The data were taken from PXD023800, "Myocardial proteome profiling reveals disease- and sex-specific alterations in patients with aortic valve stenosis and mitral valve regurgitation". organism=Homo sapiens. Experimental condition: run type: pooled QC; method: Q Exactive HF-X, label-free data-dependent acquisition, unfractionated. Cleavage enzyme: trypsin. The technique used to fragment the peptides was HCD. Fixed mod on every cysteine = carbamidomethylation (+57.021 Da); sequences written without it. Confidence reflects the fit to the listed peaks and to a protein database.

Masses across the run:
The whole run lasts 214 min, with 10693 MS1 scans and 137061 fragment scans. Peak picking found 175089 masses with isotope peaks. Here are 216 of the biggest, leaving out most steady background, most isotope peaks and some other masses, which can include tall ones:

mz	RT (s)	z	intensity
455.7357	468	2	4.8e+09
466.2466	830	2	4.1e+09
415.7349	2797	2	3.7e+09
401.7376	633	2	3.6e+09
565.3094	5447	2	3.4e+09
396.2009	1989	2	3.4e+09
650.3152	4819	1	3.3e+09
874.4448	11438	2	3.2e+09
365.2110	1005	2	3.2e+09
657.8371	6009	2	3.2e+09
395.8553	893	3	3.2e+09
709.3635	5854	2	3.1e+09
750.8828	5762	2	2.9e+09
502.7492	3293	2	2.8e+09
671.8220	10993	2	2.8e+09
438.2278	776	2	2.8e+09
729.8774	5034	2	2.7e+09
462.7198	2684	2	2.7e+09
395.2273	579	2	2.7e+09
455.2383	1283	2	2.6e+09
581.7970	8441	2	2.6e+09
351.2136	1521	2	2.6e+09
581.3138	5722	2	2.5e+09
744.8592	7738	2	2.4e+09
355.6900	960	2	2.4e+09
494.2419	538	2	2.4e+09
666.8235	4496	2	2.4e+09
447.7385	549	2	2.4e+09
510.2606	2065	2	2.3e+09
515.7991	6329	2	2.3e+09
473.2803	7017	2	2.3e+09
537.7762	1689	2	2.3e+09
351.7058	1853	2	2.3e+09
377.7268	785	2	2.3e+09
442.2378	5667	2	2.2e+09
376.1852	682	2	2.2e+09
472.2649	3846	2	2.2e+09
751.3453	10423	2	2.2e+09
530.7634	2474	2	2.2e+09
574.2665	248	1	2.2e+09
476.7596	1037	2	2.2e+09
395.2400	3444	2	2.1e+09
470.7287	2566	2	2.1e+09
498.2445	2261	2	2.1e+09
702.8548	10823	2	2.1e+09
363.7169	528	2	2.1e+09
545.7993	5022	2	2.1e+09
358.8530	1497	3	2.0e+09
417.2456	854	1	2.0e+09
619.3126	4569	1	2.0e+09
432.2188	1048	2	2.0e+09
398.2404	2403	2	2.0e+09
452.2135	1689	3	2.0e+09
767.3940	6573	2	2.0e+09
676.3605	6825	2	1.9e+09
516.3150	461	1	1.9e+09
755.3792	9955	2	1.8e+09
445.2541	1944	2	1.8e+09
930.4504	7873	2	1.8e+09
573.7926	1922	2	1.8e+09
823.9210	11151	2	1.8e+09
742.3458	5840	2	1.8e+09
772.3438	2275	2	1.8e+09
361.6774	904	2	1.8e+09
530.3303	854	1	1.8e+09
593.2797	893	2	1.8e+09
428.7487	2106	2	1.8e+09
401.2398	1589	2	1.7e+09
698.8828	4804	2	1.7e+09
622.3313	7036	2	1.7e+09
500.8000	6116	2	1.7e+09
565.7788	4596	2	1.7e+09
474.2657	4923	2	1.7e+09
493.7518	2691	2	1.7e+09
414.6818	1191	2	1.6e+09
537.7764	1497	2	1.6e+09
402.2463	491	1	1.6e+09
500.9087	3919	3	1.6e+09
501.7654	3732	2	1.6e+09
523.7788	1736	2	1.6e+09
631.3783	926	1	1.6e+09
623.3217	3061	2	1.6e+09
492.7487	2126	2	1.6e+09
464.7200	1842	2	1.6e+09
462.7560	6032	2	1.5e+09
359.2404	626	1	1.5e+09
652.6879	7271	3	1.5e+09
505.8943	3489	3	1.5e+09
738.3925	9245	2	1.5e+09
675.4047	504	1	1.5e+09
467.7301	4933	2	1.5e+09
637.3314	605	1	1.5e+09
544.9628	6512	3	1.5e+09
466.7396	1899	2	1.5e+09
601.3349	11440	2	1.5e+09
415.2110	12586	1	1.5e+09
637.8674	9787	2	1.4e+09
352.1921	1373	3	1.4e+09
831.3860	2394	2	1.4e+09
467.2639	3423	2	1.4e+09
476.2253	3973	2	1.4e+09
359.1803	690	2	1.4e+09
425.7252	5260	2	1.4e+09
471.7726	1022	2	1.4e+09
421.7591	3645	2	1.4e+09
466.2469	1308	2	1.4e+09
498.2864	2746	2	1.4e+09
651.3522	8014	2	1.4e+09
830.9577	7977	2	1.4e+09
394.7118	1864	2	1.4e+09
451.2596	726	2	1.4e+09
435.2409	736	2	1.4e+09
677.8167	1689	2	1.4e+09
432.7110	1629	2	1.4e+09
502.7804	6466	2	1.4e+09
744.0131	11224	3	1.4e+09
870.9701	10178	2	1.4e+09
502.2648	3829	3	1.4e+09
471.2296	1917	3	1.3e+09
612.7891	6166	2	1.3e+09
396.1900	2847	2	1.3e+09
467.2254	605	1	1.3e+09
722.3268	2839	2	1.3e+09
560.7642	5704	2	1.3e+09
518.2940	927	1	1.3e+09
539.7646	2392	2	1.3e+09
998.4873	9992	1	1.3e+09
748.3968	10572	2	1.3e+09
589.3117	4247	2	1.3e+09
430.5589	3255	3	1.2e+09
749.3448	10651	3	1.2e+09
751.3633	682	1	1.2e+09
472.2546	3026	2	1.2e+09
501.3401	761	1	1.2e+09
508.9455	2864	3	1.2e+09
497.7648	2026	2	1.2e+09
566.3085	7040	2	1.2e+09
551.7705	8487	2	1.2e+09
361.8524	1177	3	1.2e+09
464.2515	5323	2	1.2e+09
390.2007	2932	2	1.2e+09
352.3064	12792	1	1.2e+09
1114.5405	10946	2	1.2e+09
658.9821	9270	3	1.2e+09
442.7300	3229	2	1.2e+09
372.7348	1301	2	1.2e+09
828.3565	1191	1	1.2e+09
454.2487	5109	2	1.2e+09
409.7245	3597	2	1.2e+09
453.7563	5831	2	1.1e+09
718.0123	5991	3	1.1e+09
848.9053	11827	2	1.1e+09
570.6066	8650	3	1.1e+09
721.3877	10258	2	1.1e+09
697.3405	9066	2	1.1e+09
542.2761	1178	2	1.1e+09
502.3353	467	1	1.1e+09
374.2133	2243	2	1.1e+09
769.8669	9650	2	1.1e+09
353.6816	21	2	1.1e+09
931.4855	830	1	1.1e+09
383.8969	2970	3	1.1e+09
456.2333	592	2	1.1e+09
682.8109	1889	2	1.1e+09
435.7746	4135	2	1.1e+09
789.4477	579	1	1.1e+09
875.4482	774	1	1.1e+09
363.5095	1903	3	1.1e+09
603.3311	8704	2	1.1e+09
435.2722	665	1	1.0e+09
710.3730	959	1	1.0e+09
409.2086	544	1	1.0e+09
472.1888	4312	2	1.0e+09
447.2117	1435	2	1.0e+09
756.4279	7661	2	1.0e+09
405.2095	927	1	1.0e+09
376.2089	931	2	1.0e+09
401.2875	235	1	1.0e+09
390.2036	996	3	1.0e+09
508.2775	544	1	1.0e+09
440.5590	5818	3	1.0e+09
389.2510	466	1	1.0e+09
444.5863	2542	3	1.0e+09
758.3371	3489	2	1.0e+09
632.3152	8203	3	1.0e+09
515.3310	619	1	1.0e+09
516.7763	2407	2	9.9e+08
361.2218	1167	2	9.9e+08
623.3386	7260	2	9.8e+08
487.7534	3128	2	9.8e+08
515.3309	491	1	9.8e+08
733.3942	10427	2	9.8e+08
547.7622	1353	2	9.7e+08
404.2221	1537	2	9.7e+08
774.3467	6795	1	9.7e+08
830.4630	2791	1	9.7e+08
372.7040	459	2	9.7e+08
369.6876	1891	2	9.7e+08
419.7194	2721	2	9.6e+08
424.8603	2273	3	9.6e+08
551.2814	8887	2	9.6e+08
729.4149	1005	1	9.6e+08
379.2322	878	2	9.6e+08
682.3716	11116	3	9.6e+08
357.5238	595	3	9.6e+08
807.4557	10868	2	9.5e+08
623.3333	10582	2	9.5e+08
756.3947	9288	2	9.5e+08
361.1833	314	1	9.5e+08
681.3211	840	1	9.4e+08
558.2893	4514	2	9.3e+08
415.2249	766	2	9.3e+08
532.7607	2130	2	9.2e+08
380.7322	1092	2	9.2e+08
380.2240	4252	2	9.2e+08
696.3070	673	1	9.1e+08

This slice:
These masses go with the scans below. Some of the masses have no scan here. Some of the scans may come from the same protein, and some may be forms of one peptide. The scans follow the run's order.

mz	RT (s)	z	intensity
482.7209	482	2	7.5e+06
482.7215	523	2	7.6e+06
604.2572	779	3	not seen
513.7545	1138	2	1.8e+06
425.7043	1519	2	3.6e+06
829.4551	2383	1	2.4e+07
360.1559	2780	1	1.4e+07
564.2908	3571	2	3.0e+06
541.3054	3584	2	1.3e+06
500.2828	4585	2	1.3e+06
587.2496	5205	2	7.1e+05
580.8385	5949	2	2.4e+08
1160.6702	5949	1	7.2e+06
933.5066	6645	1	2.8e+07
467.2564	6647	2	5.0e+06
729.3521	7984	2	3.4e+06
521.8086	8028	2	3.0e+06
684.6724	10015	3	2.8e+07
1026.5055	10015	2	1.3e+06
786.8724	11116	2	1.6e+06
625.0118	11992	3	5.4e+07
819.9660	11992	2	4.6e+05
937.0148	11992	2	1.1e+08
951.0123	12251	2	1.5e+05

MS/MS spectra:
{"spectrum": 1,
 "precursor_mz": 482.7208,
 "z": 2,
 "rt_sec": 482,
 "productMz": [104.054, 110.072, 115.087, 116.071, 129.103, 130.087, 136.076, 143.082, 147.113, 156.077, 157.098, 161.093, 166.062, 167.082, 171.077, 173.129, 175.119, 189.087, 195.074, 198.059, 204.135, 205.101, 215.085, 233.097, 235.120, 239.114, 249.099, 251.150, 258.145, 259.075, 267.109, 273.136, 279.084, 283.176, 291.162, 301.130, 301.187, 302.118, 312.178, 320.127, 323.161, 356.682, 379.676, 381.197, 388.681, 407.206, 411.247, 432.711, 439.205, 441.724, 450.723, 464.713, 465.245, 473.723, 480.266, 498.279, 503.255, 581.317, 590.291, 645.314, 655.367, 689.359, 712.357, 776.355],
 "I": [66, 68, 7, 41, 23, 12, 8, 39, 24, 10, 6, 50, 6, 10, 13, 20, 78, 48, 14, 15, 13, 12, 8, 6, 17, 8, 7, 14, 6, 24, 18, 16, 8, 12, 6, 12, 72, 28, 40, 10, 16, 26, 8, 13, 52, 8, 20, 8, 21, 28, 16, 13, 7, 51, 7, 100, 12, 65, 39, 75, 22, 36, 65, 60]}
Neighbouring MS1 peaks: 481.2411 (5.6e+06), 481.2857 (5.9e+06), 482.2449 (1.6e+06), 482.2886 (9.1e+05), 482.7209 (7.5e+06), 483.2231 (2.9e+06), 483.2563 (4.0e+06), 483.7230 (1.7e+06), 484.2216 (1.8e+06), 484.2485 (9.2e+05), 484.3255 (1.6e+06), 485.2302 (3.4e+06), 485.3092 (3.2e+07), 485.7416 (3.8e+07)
First choice: STMM[+15.9949]SVHR
Assignment confidence: firm
Lower-ranked matches: none in contention
Protein: ATP synthase peripheral stalk subunit OSCP, mitochondrial (ATP5PO, P48047)
Peak identities: {"imm. M": 104.054, "imm. H": 110.072, "a2": 161.093, "b2-H2O": 171.077, "y1": 175.119, "b2": 189.087, "internal TM-CO": 205.101, "internal TM-H2O": 215.085, "internal TM": 233.097, "internal MM[+15.9949]": 279.084, "y5-CH4SO 2+": 291.162, "b3-H2O": 302.118, "y2": 312.178, "b3": 320.127, "y5 2+": 323.161, "y6-CH4SO 2+": 356.682, "y6-H2O 2+": 379.676, "y6 2+": 388.681, "y7-CH4SO 2+": 407.206, "y3": 411.247, "y7 2+": 439.205, "precursor-CH4SO 2+": 450.723, "y4-H2O": 480.266, "y4": 498.279, "y5-CH4SO": 581.317, "y5": 645.314, "y6-CH4SO": 712.357, "y6": 776.355}

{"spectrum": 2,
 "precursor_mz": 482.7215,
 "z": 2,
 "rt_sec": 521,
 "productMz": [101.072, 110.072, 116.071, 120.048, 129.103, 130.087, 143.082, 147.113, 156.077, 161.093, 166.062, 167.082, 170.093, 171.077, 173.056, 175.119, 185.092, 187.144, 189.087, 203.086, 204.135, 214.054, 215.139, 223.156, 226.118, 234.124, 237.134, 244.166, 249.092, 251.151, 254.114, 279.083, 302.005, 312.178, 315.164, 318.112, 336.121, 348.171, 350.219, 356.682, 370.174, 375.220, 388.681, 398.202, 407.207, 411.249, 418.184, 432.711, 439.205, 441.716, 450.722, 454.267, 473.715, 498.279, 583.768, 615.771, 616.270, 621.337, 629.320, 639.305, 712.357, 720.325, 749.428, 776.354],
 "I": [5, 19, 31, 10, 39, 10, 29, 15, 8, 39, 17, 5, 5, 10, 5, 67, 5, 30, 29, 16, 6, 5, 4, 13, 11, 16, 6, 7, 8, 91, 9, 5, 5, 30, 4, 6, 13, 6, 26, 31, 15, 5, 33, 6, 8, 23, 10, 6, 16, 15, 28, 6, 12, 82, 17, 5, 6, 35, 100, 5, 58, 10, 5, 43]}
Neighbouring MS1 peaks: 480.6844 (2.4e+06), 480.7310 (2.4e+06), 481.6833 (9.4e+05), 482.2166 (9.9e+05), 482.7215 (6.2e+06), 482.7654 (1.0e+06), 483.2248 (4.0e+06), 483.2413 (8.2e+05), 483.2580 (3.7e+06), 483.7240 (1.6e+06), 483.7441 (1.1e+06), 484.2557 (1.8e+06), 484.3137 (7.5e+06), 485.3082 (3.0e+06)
Same precursor as scan 1. A modification may sit on another residue here, which would move the fragments between the two sites. Shared peaks include that scan's b2, y1, y2, y3, y4, y6, y6 2+ and y7 2+.
First choice: STM[+15.9949]MSVHR
Assignment confidence: firm
Lower-ranked matches: none in contention
Protein: ATP synthase peripheral stalk subunit OSCP, mitochondrial (ATP5PO, P48047)
Peak identities: {"imm. H": 110.072, "a2": 161.093, "b2-H2O": 171.077, "y1": 175.119, "b2": 189.087, "internal VH": 237.134, "internal TM[+15.9949]": 249.092, "internal M[+15.9949]M": 279.083, "y2": 312.178, "y5 2+": 315.164, "b3-H2O": 318.112, "b3": 336.121, "y6-CH4SO 2+": 356.682, "y6 2+": 388.681, "y7-CH4SO 2+": 407.207, "y3": 411.249, "y7 2+": 439.205, "precursor-CH4SO 2+": 450.722, "precursor-H2O 2+": 473.715, "y4": 498.279, "y5": 629.320, "y6-CH4SO": 712.357, "y6": 776.354}

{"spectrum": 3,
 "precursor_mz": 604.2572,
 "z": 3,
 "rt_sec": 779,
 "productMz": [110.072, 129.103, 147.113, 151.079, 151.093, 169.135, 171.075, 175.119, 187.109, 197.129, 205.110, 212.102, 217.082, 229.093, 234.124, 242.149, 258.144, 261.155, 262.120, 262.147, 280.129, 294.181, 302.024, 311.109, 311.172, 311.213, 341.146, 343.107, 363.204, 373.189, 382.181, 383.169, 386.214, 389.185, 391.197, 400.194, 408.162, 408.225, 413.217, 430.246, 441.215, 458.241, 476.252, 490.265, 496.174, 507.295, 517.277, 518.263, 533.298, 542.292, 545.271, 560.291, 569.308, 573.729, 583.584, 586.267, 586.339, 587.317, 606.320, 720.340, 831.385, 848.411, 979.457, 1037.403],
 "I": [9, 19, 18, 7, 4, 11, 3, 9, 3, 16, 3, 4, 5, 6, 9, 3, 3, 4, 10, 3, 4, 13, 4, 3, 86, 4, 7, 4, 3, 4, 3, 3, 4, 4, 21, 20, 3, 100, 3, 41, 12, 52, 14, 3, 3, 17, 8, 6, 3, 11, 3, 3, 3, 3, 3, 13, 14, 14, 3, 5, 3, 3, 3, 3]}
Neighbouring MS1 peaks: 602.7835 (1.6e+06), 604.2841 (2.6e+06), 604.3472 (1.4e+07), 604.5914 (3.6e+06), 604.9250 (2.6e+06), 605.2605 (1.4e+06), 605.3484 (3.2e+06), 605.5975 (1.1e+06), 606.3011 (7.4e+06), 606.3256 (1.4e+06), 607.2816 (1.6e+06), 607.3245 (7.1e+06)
First choice: unidentified

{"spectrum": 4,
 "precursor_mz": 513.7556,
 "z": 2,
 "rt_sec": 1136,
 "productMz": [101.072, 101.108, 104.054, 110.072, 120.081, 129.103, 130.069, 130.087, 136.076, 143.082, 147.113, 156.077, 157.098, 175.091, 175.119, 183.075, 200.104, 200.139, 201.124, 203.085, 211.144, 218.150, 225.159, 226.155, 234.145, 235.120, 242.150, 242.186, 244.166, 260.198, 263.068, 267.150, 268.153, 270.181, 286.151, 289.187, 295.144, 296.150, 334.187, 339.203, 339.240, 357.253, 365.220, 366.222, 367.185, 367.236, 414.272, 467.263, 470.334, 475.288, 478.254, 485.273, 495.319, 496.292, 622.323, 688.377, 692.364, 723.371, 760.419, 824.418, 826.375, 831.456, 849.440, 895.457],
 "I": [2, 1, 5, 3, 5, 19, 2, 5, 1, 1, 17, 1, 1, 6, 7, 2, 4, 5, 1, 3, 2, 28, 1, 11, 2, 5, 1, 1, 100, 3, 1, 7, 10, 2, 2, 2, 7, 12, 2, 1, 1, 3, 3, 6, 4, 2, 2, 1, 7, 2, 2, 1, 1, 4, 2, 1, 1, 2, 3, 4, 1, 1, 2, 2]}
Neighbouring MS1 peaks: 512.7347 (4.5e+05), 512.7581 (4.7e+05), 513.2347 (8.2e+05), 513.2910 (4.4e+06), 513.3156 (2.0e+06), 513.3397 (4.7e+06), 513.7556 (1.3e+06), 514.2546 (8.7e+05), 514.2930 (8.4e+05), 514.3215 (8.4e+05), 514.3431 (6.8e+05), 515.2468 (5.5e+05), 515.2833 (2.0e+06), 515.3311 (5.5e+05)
First choice: MATTM[+15.9949]IQSK
Assignment confidence: good
Lower-ranked matches: none in contention
Protein: Inter-alpha-trypsin inhibitor heavy chain H2 (ITIH2, P19823)
Peak identities: {"imm. Q": 101.072, "imm. K": 101.108, "imm. M": 104.054, "y1-H2O": 129.103, "y1-NH3": 130.087, "y1": 147.113, "a2": 175.091, "b2": 203.085, "y2": 234.145, "y4": 475.288, "y5": 622.323, "y6": 723.371, "y7-CH4SO": 760.419, "y7": 824.418, "y8-CH4SO": 831.456, "y8": 895.457}

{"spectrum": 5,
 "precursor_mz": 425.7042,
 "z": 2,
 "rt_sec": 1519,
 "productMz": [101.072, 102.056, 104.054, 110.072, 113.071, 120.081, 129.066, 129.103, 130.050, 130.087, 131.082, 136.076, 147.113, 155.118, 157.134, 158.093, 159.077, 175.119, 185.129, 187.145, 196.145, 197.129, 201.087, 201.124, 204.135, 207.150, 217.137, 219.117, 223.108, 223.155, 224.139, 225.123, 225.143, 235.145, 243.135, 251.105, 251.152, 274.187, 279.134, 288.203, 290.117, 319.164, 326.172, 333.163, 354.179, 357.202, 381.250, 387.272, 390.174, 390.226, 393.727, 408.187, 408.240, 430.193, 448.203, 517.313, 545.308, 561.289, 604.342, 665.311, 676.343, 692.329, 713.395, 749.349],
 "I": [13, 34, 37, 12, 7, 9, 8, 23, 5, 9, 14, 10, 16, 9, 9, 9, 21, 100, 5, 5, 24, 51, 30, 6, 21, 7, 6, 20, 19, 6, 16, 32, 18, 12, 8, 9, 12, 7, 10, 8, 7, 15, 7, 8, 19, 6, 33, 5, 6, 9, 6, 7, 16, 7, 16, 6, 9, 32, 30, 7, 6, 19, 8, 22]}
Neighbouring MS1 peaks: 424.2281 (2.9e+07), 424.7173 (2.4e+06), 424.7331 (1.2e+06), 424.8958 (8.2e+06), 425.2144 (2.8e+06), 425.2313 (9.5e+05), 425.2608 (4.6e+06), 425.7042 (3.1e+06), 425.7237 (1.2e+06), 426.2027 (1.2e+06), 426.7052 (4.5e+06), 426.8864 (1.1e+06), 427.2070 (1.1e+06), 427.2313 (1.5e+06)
First choice: TGMLEDGK
Assignment confidence: firm
Lower-ranked matches: none in contention
Protein: Peptidyl-prolyl cis-trans isomerase FKBP1A (FKBP1A, P62942) (or a close relative)
Peak identities: {"imm. E": 102.056, "imm. M": 104.054, "y1-H2O": 129.103, "y1-NH3": 130.087, "a2": 131.082, "y1": 147.113, "b2": 159.077, "y2": 204.135, "b3": 290.117, "y3": 319.164, "y4-H2O": 430.193, "y4": 448.203, "y5": 561.289, "y6": 692.329, "y7": 749.349}

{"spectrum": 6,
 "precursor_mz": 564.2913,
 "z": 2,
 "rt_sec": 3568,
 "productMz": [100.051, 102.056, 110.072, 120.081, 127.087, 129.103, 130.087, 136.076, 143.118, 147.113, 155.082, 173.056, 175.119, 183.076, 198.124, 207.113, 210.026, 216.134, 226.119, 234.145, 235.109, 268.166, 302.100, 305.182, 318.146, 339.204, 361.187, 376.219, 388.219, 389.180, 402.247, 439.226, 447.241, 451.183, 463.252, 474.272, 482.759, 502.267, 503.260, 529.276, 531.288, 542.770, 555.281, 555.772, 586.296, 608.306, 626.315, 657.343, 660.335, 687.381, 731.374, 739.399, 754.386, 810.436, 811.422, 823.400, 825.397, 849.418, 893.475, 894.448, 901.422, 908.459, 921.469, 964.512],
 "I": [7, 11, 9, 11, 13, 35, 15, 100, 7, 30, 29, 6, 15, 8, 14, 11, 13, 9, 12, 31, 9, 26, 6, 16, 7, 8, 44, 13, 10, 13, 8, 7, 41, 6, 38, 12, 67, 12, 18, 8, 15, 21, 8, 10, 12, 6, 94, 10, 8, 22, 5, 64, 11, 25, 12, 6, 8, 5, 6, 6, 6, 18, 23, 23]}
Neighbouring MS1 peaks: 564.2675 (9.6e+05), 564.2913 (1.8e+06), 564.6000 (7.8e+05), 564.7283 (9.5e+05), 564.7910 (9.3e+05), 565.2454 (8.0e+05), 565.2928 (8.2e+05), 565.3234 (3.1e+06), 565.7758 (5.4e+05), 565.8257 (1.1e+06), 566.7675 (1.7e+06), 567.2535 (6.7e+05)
First choice: YAT[-18.0106]ALYSAASK
Assignment confidence: good
Lower-ranked matches: none in contention
Protein: ATP synthase peripheral stalk subunit OSCP, mitochondrial (ATP5PO, P48047)
Peak identities: {"internal AT[-18.0106]-CO": 127.087, "y1-H2O": 129.103, "y1-NH3": 130.087, "imm. Y": 136.076, "y1": 147.113, "internal AT[-18.0106]": 155.082, "a2": 207.113, "y2-H2O": 216.134, "internal AT[-18.0106]A": 226.119, "y2": 234.145, "b2": 235.109, "internal T[-18.0106]AL": 268.166, "y3": 305.182, "b3": 318.146, "internal AT[-18.0106]AL": 339.204, "a4": 361.187, "y4": 376.219, "b4": 389.180, "y9 2+": 447.241, "y5": 463.252, "a5": 474.272, "y10 2+": 482.759, "b5": 502.267, "precursor-H2O 2+": 555.281, "precursor-NH3 2+": 555.772, "y6-H2O": 608.306, "y6": 626.315, "y7": 739.399, "y8": 810.436, "b8": 823.400, "y9": 893.475, "y10": 964.512}

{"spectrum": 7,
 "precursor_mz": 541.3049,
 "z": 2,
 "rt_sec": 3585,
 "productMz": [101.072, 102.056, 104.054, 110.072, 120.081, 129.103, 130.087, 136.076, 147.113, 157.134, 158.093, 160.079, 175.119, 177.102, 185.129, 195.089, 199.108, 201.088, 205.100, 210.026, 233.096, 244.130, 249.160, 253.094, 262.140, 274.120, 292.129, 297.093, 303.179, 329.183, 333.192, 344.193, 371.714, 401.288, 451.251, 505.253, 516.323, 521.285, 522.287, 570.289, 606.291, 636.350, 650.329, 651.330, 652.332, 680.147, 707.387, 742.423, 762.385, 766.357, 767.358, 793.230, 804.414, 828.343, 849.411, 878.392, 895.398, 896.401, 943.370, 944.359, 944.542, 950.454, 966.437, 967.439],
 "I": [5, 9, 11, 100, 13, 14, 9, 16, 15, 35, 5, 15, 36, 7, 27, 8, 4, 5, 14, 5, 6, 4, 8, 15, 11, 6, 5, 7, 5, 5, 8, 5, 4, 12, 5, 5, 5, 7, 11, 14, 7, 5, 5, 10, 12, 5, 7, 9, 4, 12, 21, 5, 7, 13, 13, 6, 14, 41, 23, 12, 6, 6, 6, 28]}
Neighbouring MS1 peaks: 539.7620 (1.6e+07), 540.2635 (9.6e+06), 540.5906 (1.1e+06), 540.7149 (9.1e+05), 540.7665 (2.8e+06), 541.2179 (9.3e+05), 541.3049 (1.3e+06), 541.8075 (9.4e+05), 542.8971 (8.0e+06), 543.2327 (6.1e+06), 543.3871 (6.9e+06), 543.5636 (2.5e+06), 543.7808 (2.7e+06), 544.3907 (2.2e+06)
First choice: HGQSLLALDK
Assignment confidence: firm
Lower-ranked matches: none in contention
Protein: Actin-binding LIM protein 3 (ABLIM3, O94929)
Peak identities: {"imm. Q": 101.072, "imm. H": 110.072, "y1-H2O": 129.103, "y1-NH3": 130.087, "y1": 147.113, "b2": 195.089, "y2-H2O": 244.130, "y2": 262.140, "internal QSL": 329.183, "y7-NH3 2+": 371.714, "b5-H2O": 505.253, "b6": 636.350, "b7": 707.387, "y7-NH3": 742.423, "y9": 944.542}

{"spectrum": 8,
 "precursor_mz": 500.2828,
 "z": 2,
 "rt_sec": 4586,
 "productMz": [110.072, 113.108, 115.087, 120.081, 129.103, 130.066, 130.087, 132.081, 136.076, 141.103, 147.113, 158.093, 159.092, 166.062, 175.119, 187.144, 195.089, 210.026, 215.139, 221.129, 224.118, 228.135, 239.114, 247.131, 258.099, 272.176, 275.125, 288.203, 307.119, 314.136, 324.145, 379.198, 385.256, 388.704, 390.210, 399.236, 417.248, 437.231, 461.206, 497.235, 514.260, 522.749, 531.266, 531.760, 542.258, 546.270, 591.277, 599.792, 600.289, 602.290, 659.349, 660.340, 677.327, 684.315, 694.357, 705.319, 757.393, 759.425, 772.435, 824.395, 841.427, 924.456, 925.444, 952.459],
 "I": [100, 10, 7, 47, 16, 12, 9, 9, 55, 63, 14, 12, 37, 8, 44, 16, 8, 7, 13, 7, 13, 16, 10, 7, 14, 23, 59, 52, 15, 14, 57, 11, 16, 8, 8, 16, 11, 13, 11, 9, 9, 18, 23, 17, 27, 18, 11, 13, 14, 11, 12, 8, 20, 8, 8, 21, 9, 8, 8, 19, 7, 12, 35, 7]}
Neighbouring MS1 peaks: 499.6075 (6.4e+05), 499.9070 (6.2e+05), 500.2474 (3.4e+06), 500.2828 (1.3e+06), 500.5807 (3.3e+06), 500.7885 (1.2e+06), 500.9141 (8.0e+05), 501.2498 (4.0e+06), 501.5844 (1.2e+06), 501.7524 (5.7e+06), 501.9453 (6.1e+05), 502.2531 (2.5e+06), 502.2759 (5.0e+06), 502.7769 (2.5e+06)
First choice: QVLLQNER
Assignment confidence: tentative
Lower-ranked matches: INLLAENGR [speculative]
Peak identities for the first candidate: {"y1-NH3": 158.093, "y1": 175.119, "b2": 228.135, "y4": 546.270, "y5": 659.349, "y6": 772.435}

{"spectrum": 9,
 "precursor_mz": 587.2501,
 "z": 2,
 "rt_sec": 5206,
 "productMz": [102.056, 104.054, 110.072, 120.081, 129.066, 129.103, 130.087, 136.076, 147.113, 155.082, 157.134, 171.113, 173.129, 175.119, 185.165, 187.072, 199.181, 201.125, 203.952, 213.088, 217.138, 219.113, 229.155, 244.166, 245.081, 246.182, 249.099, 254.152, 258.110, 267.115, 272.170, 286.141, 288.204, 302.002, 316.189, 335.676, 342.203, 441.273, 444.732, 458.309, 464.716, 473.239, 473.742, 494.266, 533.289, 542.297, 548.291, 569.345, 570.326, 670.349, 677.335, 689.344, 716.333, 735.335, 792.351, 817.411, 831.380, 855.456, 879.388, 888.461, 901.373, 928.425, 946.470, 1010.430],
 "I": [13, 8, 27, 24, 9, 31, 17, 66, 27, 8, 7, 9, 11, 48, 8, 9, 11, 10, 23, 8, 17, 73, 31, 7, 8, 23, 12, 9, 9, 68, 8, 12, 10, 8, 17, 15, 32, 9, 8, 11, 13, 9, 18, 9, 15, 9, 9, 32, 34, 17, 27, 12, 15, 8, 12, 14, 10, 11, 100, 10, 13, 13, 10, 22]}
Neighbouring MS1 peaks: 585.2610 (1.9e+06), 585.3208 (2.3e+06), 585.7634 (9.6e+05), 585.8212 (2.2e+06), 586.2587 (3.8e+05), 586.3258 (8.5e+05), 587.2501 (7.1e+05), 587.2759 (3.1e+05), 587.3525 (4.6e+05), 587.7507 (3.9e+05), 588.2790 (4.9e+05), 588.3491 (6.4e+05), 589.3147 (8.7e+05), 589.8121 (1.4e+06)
First choice: YMSDEMLER
Assignment confidence: firm
Lower-ranked matches: none in contention
Protein: Actin-binding LIM protein 3 (ABLIM3, O94929)
Peak identities: {"imm. E": 102.056, "imm. M": 104.054, "imm. Y": 136.076, "y1": 175.119, "a2": 267.115, "y4": 548.291, "y5": 677.335, "y6": 792.351, "y7": 879.388, "y8": 1010.430}

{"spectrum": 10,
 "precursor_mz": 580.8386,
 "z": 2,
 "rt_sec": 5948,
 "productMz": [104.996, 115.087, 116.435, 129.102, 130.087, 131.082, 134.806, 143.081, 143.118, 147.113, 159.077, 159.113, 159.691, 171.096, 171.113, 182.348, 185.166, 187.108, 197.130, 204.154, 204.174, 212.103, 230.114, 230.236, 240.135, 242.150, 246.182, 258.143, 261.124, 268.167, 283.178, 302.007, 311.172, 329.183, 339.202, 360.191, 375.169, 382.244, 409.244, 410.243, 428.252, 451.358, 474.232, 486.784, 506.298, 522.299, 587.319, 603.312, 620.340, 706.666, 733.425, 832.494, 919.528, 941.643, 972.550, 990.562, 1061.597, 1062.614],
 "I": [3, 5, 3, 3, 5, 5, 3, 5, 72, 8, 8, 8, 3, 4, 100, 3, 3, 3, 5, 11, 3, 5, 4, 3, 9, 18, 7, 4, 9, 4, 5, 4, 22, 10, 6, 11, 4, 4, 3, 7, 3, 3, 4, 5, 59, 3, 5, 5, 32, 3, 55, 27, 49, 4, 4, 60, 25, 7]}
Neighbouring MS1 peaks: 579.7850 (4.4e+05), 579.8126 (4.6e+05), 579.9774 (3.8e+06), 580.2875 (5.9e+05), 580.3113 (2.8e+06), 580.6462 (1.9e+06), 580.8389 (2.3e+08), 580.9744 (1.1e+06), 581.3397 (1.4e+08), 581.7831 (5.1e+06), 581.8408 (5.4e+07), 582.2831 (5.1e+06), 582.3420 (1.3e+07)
First choice: VAASVLNPYVK
Assignment confidence: firm
Lower-ranked matches: none in contention
Protein: ATP synthase peripheral stalk subunit OSCP, mitochondrial (ATP5PO, P48047)
Peak identities: {"internal AA-CO": 115.087, "y1-H2O": 129.102, "y1-NH3": 130.087, "internal AS-CO": 131.082, "internal AA": 143.081, "a2": 143.118, "y1": 147.113, "internal AS": 159.077, "internal SV-CO": 159.113, "b2": 171.113, "internal SV": 187.108, "internal NP": 212.103, "internal AAS": 230.114, "internal ASV-H2O": 240.135, "b3": 242.150, "y2": 246.182, "internal ASV": 258.143, "internal PY": 261.124, "b4-H2O": 311.172, "b4": 329.183, "internal PYV": 360.191, "internal NPY": 375.169, "y3": 409.244, "b5-H2O": 410.243, "b5": 428.252, "internal NPYV": 474.232, "y9-H2O 2+": 486.784, "y4": 506.298, "y10-H2O 2+": 522.299, "y5-NH3": 603.312, "y5": 620.340, "y6": 733.425, "y7": 832.494, "y8": 919.528, "y9-H2O": 972.550, "y9": 990.562, "y10": 1061.597}

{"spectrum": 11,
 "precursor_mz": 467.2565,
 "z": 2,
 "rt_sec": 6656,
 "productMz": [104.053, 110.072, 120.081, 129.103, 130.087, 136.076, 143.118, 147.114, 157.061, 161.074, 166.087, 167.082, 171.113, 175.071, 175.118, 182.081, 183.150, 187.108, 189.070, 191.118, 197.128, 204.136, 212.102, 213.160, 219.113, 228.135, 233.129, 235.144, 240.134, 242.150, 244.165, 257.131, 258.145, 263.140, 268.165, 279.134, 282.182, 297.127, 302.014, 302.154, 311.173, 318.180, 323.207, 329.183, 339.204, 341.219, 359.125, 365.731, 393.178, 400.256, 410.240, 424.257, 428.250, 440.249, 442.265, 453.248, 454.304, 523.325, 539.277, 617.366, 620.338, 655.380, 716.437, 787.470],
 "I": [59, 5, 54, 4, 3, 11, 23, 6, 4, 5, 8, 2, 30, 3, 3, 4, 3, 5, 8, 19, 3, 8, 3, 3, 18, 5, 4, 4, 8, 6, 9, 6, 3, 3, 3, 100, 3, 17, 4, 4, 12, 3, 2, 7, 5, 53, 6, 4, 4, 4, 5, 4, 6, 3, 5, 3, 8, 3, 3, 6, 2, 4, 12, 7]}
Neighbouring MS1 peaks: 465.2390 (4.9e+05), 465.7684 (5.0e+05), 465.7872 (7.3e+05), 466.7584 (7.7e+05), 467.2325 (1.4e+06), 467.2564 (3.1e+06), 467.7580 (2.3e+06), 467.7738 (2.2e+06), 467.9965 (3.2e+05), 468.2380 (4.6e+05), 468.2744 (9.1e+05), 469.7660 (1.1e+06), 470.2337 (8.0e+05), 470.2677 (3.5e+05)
Against scan 10, this peptide measures about 227.16 Da lighter. Recurring here: scan 10's b2, b3, b4 and b5. Shifted by that mass: that scan's y3 to 182.081 (y1 here), y4 to 279.134 (y2 here), y5 to 393.178 (y3 here).
First choice: VAASVLNPY
Assignment confidence: firm
Lower-ranked matches: none in contention
Protein: ATP synthase peripheral stalk subunit OSCP, mitochondrial (ATP5PO, P48047)
Peak identities: {"imm. Y": 136.076, "a2": 143.118, "b2": 171.113, "y1": 182.081, "internal ASV-H2O": 240.134, "b3": 242.150, "internal ASV": 258.145, "y2": 279.134, "b4-H2O": 311.173, "b4": 329.183, "y3": 393.178, "a5": 400.256, "b5-H2O": 410.240, "internal VLNP": 424.257, "b5": 428.250, "b6-H2O": 523.325, "b7": 655.380}

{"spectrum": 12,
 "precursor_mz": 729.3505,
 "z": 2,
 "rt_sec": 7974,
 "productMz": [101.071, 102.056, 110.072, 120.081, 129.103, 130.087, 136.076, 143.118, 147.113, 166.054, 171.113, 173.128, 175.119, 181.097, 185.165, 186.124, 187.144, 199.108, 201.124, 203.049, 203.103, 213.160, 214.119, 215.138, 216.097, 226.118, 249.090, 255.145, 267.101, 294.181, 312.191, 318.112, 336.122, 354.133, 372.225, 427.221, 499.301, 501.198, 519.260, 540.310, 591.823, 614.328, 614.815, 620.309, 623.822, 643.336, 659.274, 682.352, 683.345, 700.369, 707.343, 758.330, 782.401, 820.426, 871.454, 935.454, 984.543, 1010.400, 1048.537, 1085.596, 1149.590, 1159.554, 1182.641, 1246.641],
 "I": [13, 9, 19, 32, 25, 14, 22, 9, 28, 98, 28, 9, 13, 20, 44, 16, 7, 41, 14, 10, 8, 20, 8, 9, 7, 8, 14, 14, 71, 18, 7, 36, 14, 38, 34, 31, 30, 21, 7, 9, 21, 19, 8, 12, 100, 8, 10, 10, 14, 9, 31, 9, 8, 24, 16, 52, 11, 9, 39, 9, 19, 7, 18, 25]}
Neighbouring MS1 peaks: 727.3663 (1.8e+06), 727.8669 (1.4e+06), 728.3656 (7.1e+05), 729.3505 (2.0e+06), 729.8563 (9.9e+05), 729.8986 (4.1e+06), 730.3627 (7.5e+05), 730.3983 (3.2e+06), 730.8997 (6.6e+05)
First choice: LSNTQGVVSAFSTM[+15.9949]
Assignment confidence: firm
Lower-ranked matches: none in contention
Protein: ATP synthase peripheral stalk subunit OSCP, mitochondrial (ATP5PO, P48047)
Peak identities: {"imm. Q": 101.071, "y1-CH4SO": 102.056, "imm. F": 120.081, "y1": 166.054, "a2": 173.128, "b2": 201.124, "y2-CH4SO": 203.103, "y2-H2O": 249.090, "y2": 267.101, "y3-H2O": 336.122, "y3": 354.133, "y4": 501.198, "y6": 659.274, "b7-H2O": 682.352, "b7-NH3": 683.345, "b7": 700.369, "y7": 758.330, "b8-NH3": 782.401}

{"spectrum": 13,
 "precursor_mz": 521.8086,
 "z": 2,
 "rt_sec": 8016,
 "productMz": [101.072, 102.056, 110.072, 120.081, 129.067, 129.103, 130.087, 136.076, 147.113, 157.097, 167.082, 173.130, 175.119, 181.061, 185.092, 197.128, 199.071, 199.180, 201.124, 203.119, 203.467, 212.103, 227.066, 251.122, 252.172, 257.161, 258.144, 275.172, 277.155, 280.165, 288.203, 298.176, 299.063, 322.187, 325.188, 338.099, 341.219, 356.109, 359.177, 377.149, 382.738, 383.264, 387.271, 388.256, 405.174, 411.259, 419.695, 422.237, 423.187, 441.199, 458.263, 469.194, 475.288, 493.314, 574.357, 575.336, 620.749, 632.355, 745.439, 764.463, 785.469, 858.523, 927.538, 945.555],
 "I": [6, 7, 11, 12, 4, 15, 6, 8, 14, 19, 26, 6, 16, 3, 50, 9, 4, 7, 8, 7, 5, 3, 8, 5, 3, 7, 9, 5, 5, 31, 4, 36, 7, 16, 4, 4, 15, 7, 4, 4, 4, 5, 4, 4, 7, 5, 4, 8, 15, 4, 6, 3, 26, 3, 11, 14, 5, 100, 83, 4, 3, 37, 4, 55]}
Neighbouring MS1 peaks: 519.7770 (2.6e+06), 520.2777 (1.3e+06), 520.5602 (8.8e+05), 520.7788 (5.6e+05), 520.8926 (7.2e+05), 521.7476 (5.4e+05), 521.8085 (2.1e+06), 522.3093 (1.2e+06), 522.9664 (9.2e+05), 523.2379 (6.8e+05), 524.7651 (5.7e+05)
First choice: PSILGGMIVR
Assignment confidence: firm
Lower-ranked matches: none in contention
Protein: ATP synthase peripheral stalk subunit OSCP, mitochondrial (ATP5PO, P48047)
Peak identities: {"a2": 157.097, "b2-H2O": 167.082, "internal SI-CO": 173.130, "y1": 175.119, "b2": 185.092, "internal SI": 201.124, "y2-NH3": 257.161, "b3-H2O": 280.165, "b3": 298.176, "internal ILGG": 341.219, "internal LGGM": 359.177, "a4": 383.264, "y3": 387.271, "b4": 411.259, "y5": 575.336, "y6": 632.355, "y7": 745.439, "y8": 858.523, "y9-H2O": 927.538, "y9": 945.555}

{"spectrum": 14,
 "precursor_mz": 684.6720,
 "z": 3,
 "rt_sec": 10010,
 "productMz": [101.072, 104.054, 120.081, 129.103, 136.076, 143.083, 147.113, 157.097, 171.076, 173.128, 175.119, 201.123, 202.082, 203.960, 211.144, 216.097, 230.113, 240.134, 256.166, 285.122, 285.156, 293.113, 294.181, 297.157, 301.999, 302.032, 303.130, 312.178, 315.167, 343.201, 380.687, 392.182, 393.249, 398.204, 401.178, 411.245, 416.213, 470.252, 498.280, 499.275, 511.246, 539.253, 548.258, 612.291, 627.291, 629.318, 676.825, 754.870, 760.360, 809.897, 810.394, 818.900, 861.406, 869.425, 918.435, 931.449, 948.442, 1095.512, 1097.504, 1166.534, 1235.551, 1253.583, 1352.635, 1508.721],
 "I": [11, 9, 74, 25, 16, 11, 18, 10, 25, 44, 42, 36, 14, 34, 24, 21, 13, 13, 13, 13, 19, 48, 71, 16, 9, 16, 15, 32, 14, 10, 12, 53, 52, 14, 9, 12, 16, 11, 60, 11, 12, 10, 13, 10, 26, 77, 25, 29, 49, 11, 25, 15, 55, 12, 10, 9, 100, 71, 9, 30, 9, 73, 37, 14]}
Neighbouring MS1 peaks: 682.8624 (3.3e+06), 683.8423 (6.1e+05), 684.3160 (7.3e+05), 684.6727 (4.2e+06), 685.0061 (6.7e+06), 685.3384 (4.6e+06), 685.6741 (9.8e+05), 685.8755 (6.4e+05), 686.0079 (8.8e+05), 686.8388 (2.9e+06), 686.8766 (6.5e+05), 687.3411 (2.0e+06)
Relative to scan 12, this peptide measures about 594.31 Da heavier. The peaks in common include scan 12's b2. Moved by the same mass: that scan's y1 to 760.360 (y6 here), y2 to 861.406 (y7 here), y3 to 948.442 (y8 here), y4 to 1095.512 (y9 here), y6 to 1253.583 (y11 here).
First choice: LSNTQGVVSAFSTMMSVHR
Assignment confidence: firm
Lower-ranked matches: none in contention
Protein: ATP synthase peripheral stalk subunit OSCP, mitochondrial (ATP5PO, P48047)
Peak identities: {"imm. Q": 101.072, "imm. M": 104.054, "imm. F": 120.081, "internal GV-CO": 129.103, "internal GV": 157.097, "a2": 173.128, "y1": 175.119, "b2": 201.123, "internal SN": 202.082, "internal NT": 216.097, "internal TQ": 230.113, "internal GVV": 256.166, "internal SNT-H2O": 285.122, "internal QGV": 285.156, "b3-H2O": 297.157, "internal SNT": 303.130, "y2": 312.178, "b3": 315.167, "internal GVVS": 343.201, "y6 2+": 380.687, "b4-H2O": 398.204, "internal NTQG": 401.178, "y3": 411.245, "b4": 416.213, "y4": 498.280, "y9-H2O 2+": 539.253, "y9 2+": 548.258, "y5-NH3": 612.291, "y11 2+": 627.291, "y5": 629.318, "y12 2+": 676.825, "y14 2+": 754.870, "y6": 760.360, "y15-H2O 2+": 809.897, "y15-NH3 2+": 810.394, "y15 2+": 818.900, "y7": 861.406, "y16 2+": 869.425, "y8": 948.442, "y9": 1095.512, "y10": 1166.534, "y11-H2O": 1235.551, "y11": 1253.583, "y12": 1352.635, "y14": 1508.721}

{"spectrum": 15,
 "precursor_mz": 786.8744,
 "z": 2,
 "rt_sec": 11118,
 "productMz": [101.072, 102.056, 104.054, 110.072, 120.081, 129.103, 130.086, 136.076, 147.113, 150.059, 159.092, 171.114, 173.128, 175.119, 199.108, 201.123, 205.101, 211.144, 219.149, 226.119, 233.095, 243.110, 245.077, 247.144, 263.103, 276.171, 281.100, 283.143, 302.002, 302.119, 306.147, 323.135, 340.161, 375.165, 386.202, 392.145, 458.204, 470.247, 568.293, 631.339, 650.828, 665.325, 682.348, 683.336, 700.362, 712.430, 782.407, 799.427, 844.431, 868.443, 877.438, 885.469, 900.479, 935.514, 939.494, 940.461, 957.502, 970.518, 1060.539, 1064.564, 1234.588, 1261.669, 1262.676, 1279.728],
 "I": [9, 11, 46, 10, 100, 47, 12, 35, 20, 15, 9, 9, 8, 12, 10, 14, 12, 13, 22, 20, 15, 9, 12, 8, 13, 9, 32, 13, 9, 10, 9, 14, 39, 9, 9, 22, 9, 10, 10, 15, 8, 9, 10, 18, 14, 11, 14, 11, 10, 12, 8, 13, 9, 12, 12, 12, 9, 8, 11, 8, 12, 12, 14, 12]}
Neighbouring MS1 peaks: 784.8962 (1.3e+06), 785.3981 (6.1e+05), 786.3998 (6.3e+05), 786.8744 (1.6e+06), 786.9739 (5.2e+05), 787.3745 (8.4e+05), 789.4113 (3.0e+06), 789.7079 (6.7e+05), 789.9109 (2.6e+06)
Compared with scan 14, this peptide measures about 479.26 Da lighter. Shared peaks include scan 14's b2. Moved by the same mass: scan 14's y5 to 150.059 (y1 here), y6 to 281.100 (y2 here).
First choice: LSNTQGVVSAFSTMM
Assignment confidence: good
Lower-ranked matches: none in contention
Protein: ATP synthase peripheral stalk subunit OSCP, mitochondrial (ATP5PO, P48047)
Peak identities: {"imm. Q": 101.072, "imm. M": 104.054, "imm. F": 120.081, "y1": 150.059, "a2": 173.128, "b2": 201.123, "y2": 281.100, "internal SAF": 306.147, "internal TQGV": 386.202, "b7-H2O": 682.348, "b7-NH3": 683.336, "b7": 700.362, "b8-NH3": 782.407, "b8": 799.427, "b9-H2O": 868.443, "b10-H2O": 939.494, "b10": 957.502}

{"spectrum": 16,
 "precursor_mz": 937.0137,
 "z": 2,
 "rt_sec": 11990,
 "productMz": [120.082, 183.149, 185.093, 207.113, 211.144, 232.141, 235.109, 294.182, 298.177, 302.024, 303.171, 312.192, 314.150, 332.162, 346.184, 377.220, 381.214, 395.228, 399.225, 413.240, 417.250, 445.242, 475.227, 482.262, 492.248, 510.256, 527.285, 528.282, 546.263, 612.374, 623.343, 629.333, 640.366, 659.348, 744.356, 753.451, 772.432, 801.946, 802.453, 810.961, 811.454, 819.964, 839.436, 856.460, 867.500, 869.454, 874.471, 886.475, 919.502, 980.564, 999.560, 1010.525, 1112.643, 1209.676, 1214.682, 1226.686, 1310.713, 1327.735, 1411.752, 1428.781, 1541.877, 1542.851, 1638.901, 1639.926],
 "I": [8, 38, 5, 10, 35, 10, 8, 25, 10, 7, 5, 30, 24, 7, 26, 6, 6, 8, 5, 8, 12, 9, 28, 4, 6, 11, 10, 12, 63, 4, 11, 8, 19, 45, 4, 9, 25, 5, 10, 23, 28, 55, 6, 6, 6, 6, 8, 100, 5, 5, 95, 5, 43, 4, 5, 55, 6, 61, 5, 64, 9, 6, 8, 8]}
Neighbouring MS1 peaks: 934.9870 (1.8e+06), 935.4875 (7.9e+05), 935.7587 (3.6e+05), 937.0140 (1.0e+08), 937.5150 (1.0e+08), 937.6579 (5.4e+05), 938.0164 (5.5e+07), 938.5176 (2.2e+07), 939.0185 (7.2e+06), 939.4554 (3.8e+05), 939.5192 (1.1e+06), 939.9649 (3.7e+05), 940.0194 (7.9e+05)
First choice: FSPLTTNLINLLAENGR
Assignment confidence: firm
Lower-ranked matches: none in contention
Protein: ATP synthase peripheral stalk subunit OSCP, mitochondrial (ATP5PO, P48047)
Peak identities: {"imm. F": 120.082, "internal PL-CO": 183.149, "internal SP": 185.093, "a2": 207.113, "internal PL": 211.144, "y2": 232.141, "b2": 235.109, "internal PLT-H2O": 294.182, "internal SPL": 298.177, "internal PLT": 312.192, "b3-H2O": 314.150, "b3": 332.162, "y3": 346.184, "internal SPLT": 399.225, "internal PLTT": 413.240, "a4": 417.250, "b4": 445.242, "y4": 475.227, "internal PLTTN": 527.285, "b5-H2O": 528.282, "y5": 546.263, "b6-H2O": 629.333, "internal PLTTNL": 640.366, "y6": 659.348, "b7-NH3": 744.356, "y7": 772.432, "y15-H2O 2+": 810.961, "y15-NH3 2+": 811.454, "y15 2+": 819.964, "b8-H2O": 856.460, "y8-NH3": 869.454, "b8": 874.471, "y8": 886.475, "y9": 999.560, "y10": 1112.643, "b11": 1214.682, "y11": 1226.686, "y12": 1327.735, "y13-NH3": 1411.752, "y13": 1428.781, "y14": 1541.877}

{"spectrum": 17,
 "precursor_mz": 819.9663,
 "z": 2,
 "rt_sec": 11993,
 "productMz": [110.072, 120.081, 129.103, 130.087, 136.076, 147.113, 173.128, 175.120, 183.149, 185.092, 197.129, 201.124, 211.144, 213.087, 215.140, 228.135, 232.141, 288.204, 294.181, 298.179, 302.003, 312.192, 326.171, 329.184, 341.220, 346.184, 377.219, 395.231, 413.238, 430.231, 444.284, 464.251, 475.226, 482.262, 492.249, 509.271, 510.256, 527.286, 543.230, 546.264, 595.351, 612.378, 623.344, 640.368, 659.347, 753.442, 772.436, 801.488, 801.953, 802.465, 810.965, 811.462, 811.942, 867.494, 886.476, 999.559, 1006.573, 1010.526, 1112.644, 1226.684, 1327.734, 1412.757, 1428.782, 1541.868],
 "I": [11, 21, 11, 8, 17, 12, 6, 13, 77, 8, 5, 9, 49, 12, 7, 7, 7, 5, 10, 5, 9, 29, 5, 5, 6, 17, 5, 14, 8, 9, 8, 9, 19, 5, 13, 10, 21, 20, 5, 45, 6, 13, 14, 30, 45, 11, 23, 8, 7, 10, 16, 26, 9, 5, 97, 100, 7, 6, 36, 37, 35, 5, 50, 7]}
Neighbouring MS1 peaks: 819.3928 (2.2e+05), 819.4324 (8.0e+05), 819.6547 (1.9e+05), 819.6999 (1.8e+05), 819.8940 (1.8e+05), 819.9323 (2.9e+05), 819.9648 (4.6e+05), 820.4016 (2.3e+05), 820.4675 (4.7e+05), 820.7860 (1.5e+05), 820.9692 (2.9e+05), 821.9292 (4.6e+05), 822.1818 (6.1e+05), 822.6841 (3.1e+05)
Against scan 16, this peptide measures about 234.09 Da lighter. The two peak together, so the shorter may have broken off the longer in the ion source. Recurring here: scan 16's y7, y8, y9, y10, y11, y12, y13 and y14. Shifted by that mass: that scan's b4 to 211.144 (b2 here), b8 to 640.368 (b6 here).
First choice: PLTTNLINLLAENGR
Assignment confidence: firm
Lower-ranked matches: none in contention
Protein: ATP synthase peripheral stalk subunit OSCP, mitochondrial (ATP5PO, P48047)
Peak identities: {"y1": 175.120, "a2": 183.149, "internal LT-H2O": 197.129, "b2": 211.144, "internal LT": 215.140, "internal NL": 228.135, "y2": 232.141, "b3-H2O": 294.181, "b3": 312.192, "internal TNL": 329.184, "internal NLI": 341.220, "y3": 346.184, "b4-H2O": 395.231, "b4": 413.238, "internal LTTN": 430.231, "y4": 475.226, "b5-H2O": 509.271, "b5-NH3": 510.256, "b5": 527.286, "y5": 546.264, "b6-NH3": 623.344, "b6": 640.368, "y6": 659.347, "y7": 772.436, "precursor-H2O 2+": 810.965, "precursor-H2O 2+ isotope": 811.462, "b8": 867.494, "y8": 886.476, "y9": 999.559, "y10": 1112.644, "y11": 1226.684, "y12": 1327.734, "y13": 1428.782, "y14": 1541.868}

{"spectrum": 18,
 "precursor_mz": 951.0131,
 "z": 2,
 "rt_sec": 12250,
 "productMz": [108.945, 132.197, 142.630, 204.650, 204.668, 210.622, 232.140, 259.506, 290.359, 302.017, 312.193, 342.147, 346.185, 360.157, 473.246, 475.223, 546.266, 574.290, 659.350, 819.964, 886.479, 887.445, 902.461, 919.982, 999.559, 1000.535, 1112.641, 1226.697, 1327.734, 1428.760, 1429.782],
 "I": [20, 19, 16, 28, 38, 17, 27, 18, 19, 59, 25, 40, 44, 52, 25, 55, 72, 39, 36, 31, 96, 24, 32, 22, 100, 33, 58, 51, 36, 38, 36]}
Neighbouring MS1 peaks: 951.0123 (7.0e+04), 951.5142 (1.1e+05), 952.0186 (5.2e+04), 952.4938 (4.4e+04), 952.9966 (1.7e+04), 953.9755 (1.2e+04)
Compared with scan 16, this peptide measures about 28.00 Da heavier. Shared peaks include that scan's y5, y6, y8, y9, y10, y11, y12 and y15 2+. Shifted by that mass: that scan's b3 to 360.157, b4 to 473.246, b8 to 902.461.
First choice: [+27.9949]-FSPLTTNLINLLAENGR
Assignment confidence: fair
Lower-ranked matches: FS[+27.9949]PLTTNLINLLAENGR [speculative]
Protein: ATP synthase peripheral stalk subunit OSCP, mitochondrial (ATP5PO, P48047)
Peak identities for the first candidate: {"y2": 232.140, "internal PLT": 312.193, "b3-H2O": 342.147, "y3": 346.185, "b3": 360.157, "b4": 473.246, "y4": 475.223, "y5": 546.266, "b5": 574.290, "y6": 659.350, "y15 2+": 819.964, "y8": 886.479, "b8": 902.461, "y9": 999.559, "y10": 1112.641, "y11": 1226.697, "y12": 1327.734}

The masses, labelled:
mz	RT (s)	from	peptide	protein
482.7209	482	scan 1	STMM[+15.9949]SVHR	ATP5PO
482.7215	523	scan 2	STM[+15.9949]MSVHR	ATP5PO
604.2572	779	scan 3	unknown	-
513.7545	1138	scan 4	MATTM[+15.9949]IQSK	ITIH2
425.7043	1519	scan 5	TGMLEDGK	FKBP1A (or a close relative)
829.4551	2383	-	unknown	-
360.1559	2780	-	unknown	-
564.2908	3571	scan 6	YAT[-18.0106]ALYSAASK	ATP5PO
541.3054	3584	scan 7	HGQSLLALDK	ABLIM3
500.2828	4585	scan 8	QVLLQNER (only a guess)	-
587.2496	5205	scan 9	YMSDEMLER	ABLIM3
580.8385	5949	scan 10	VAASVLNPYVK	ATP5PO
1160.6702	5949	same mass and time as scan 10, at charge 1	VAASVLNPYVK	ATP5PO
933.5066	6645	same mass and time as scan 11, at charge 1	VAASVLNPY	ATP5PO
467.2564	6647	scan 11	VAASVLNPY	ATP5PO
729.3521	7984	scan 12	LSNTQGVVSAFSTM[+15.9949]	ATP5PO
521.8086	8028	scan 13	PSILGGMIVR	ATP5PO
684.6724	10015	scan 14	LSNTQGVVSAFSTMMSVHR	ATP5PO
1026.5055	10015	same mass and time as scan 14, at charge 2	LSNTQGVVSAFSTMMSVHR	ATP5PO
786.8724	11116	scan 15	LSNTQGVVSAFSTMM	ATP5PO
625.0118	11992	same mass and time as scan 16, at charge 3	FSPLTTNLINLLAENGR	ATP5PO
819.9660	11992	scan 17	PLTTNLINLLAENGR	ATP5PO
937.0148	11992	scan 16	FSPLTTNLINLLAENGR	ATP5PO
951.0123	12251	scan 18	[+27.9949]-FSPLTTNLINLLAENGR (site uncertain)	ATP5PO

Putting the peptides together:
- Scans 1, 2, 6, 10, 11, 12, 13, 14, 15, 16, 17 and 18: 10 peptides of ATP synthase peripheral stalk subunit OSCP, mitochondrial (ATP5PO, P48047). These scans cover residues 41-51, 74-84, 101-136 and 179-188 of its 213 residues.
- Scans 7 and 9: 2 peptides of Actin-binding LIM protein 3 (ABLIM3, O94929). These scans cover residues 160-169 and 335-343 of its 683 residues.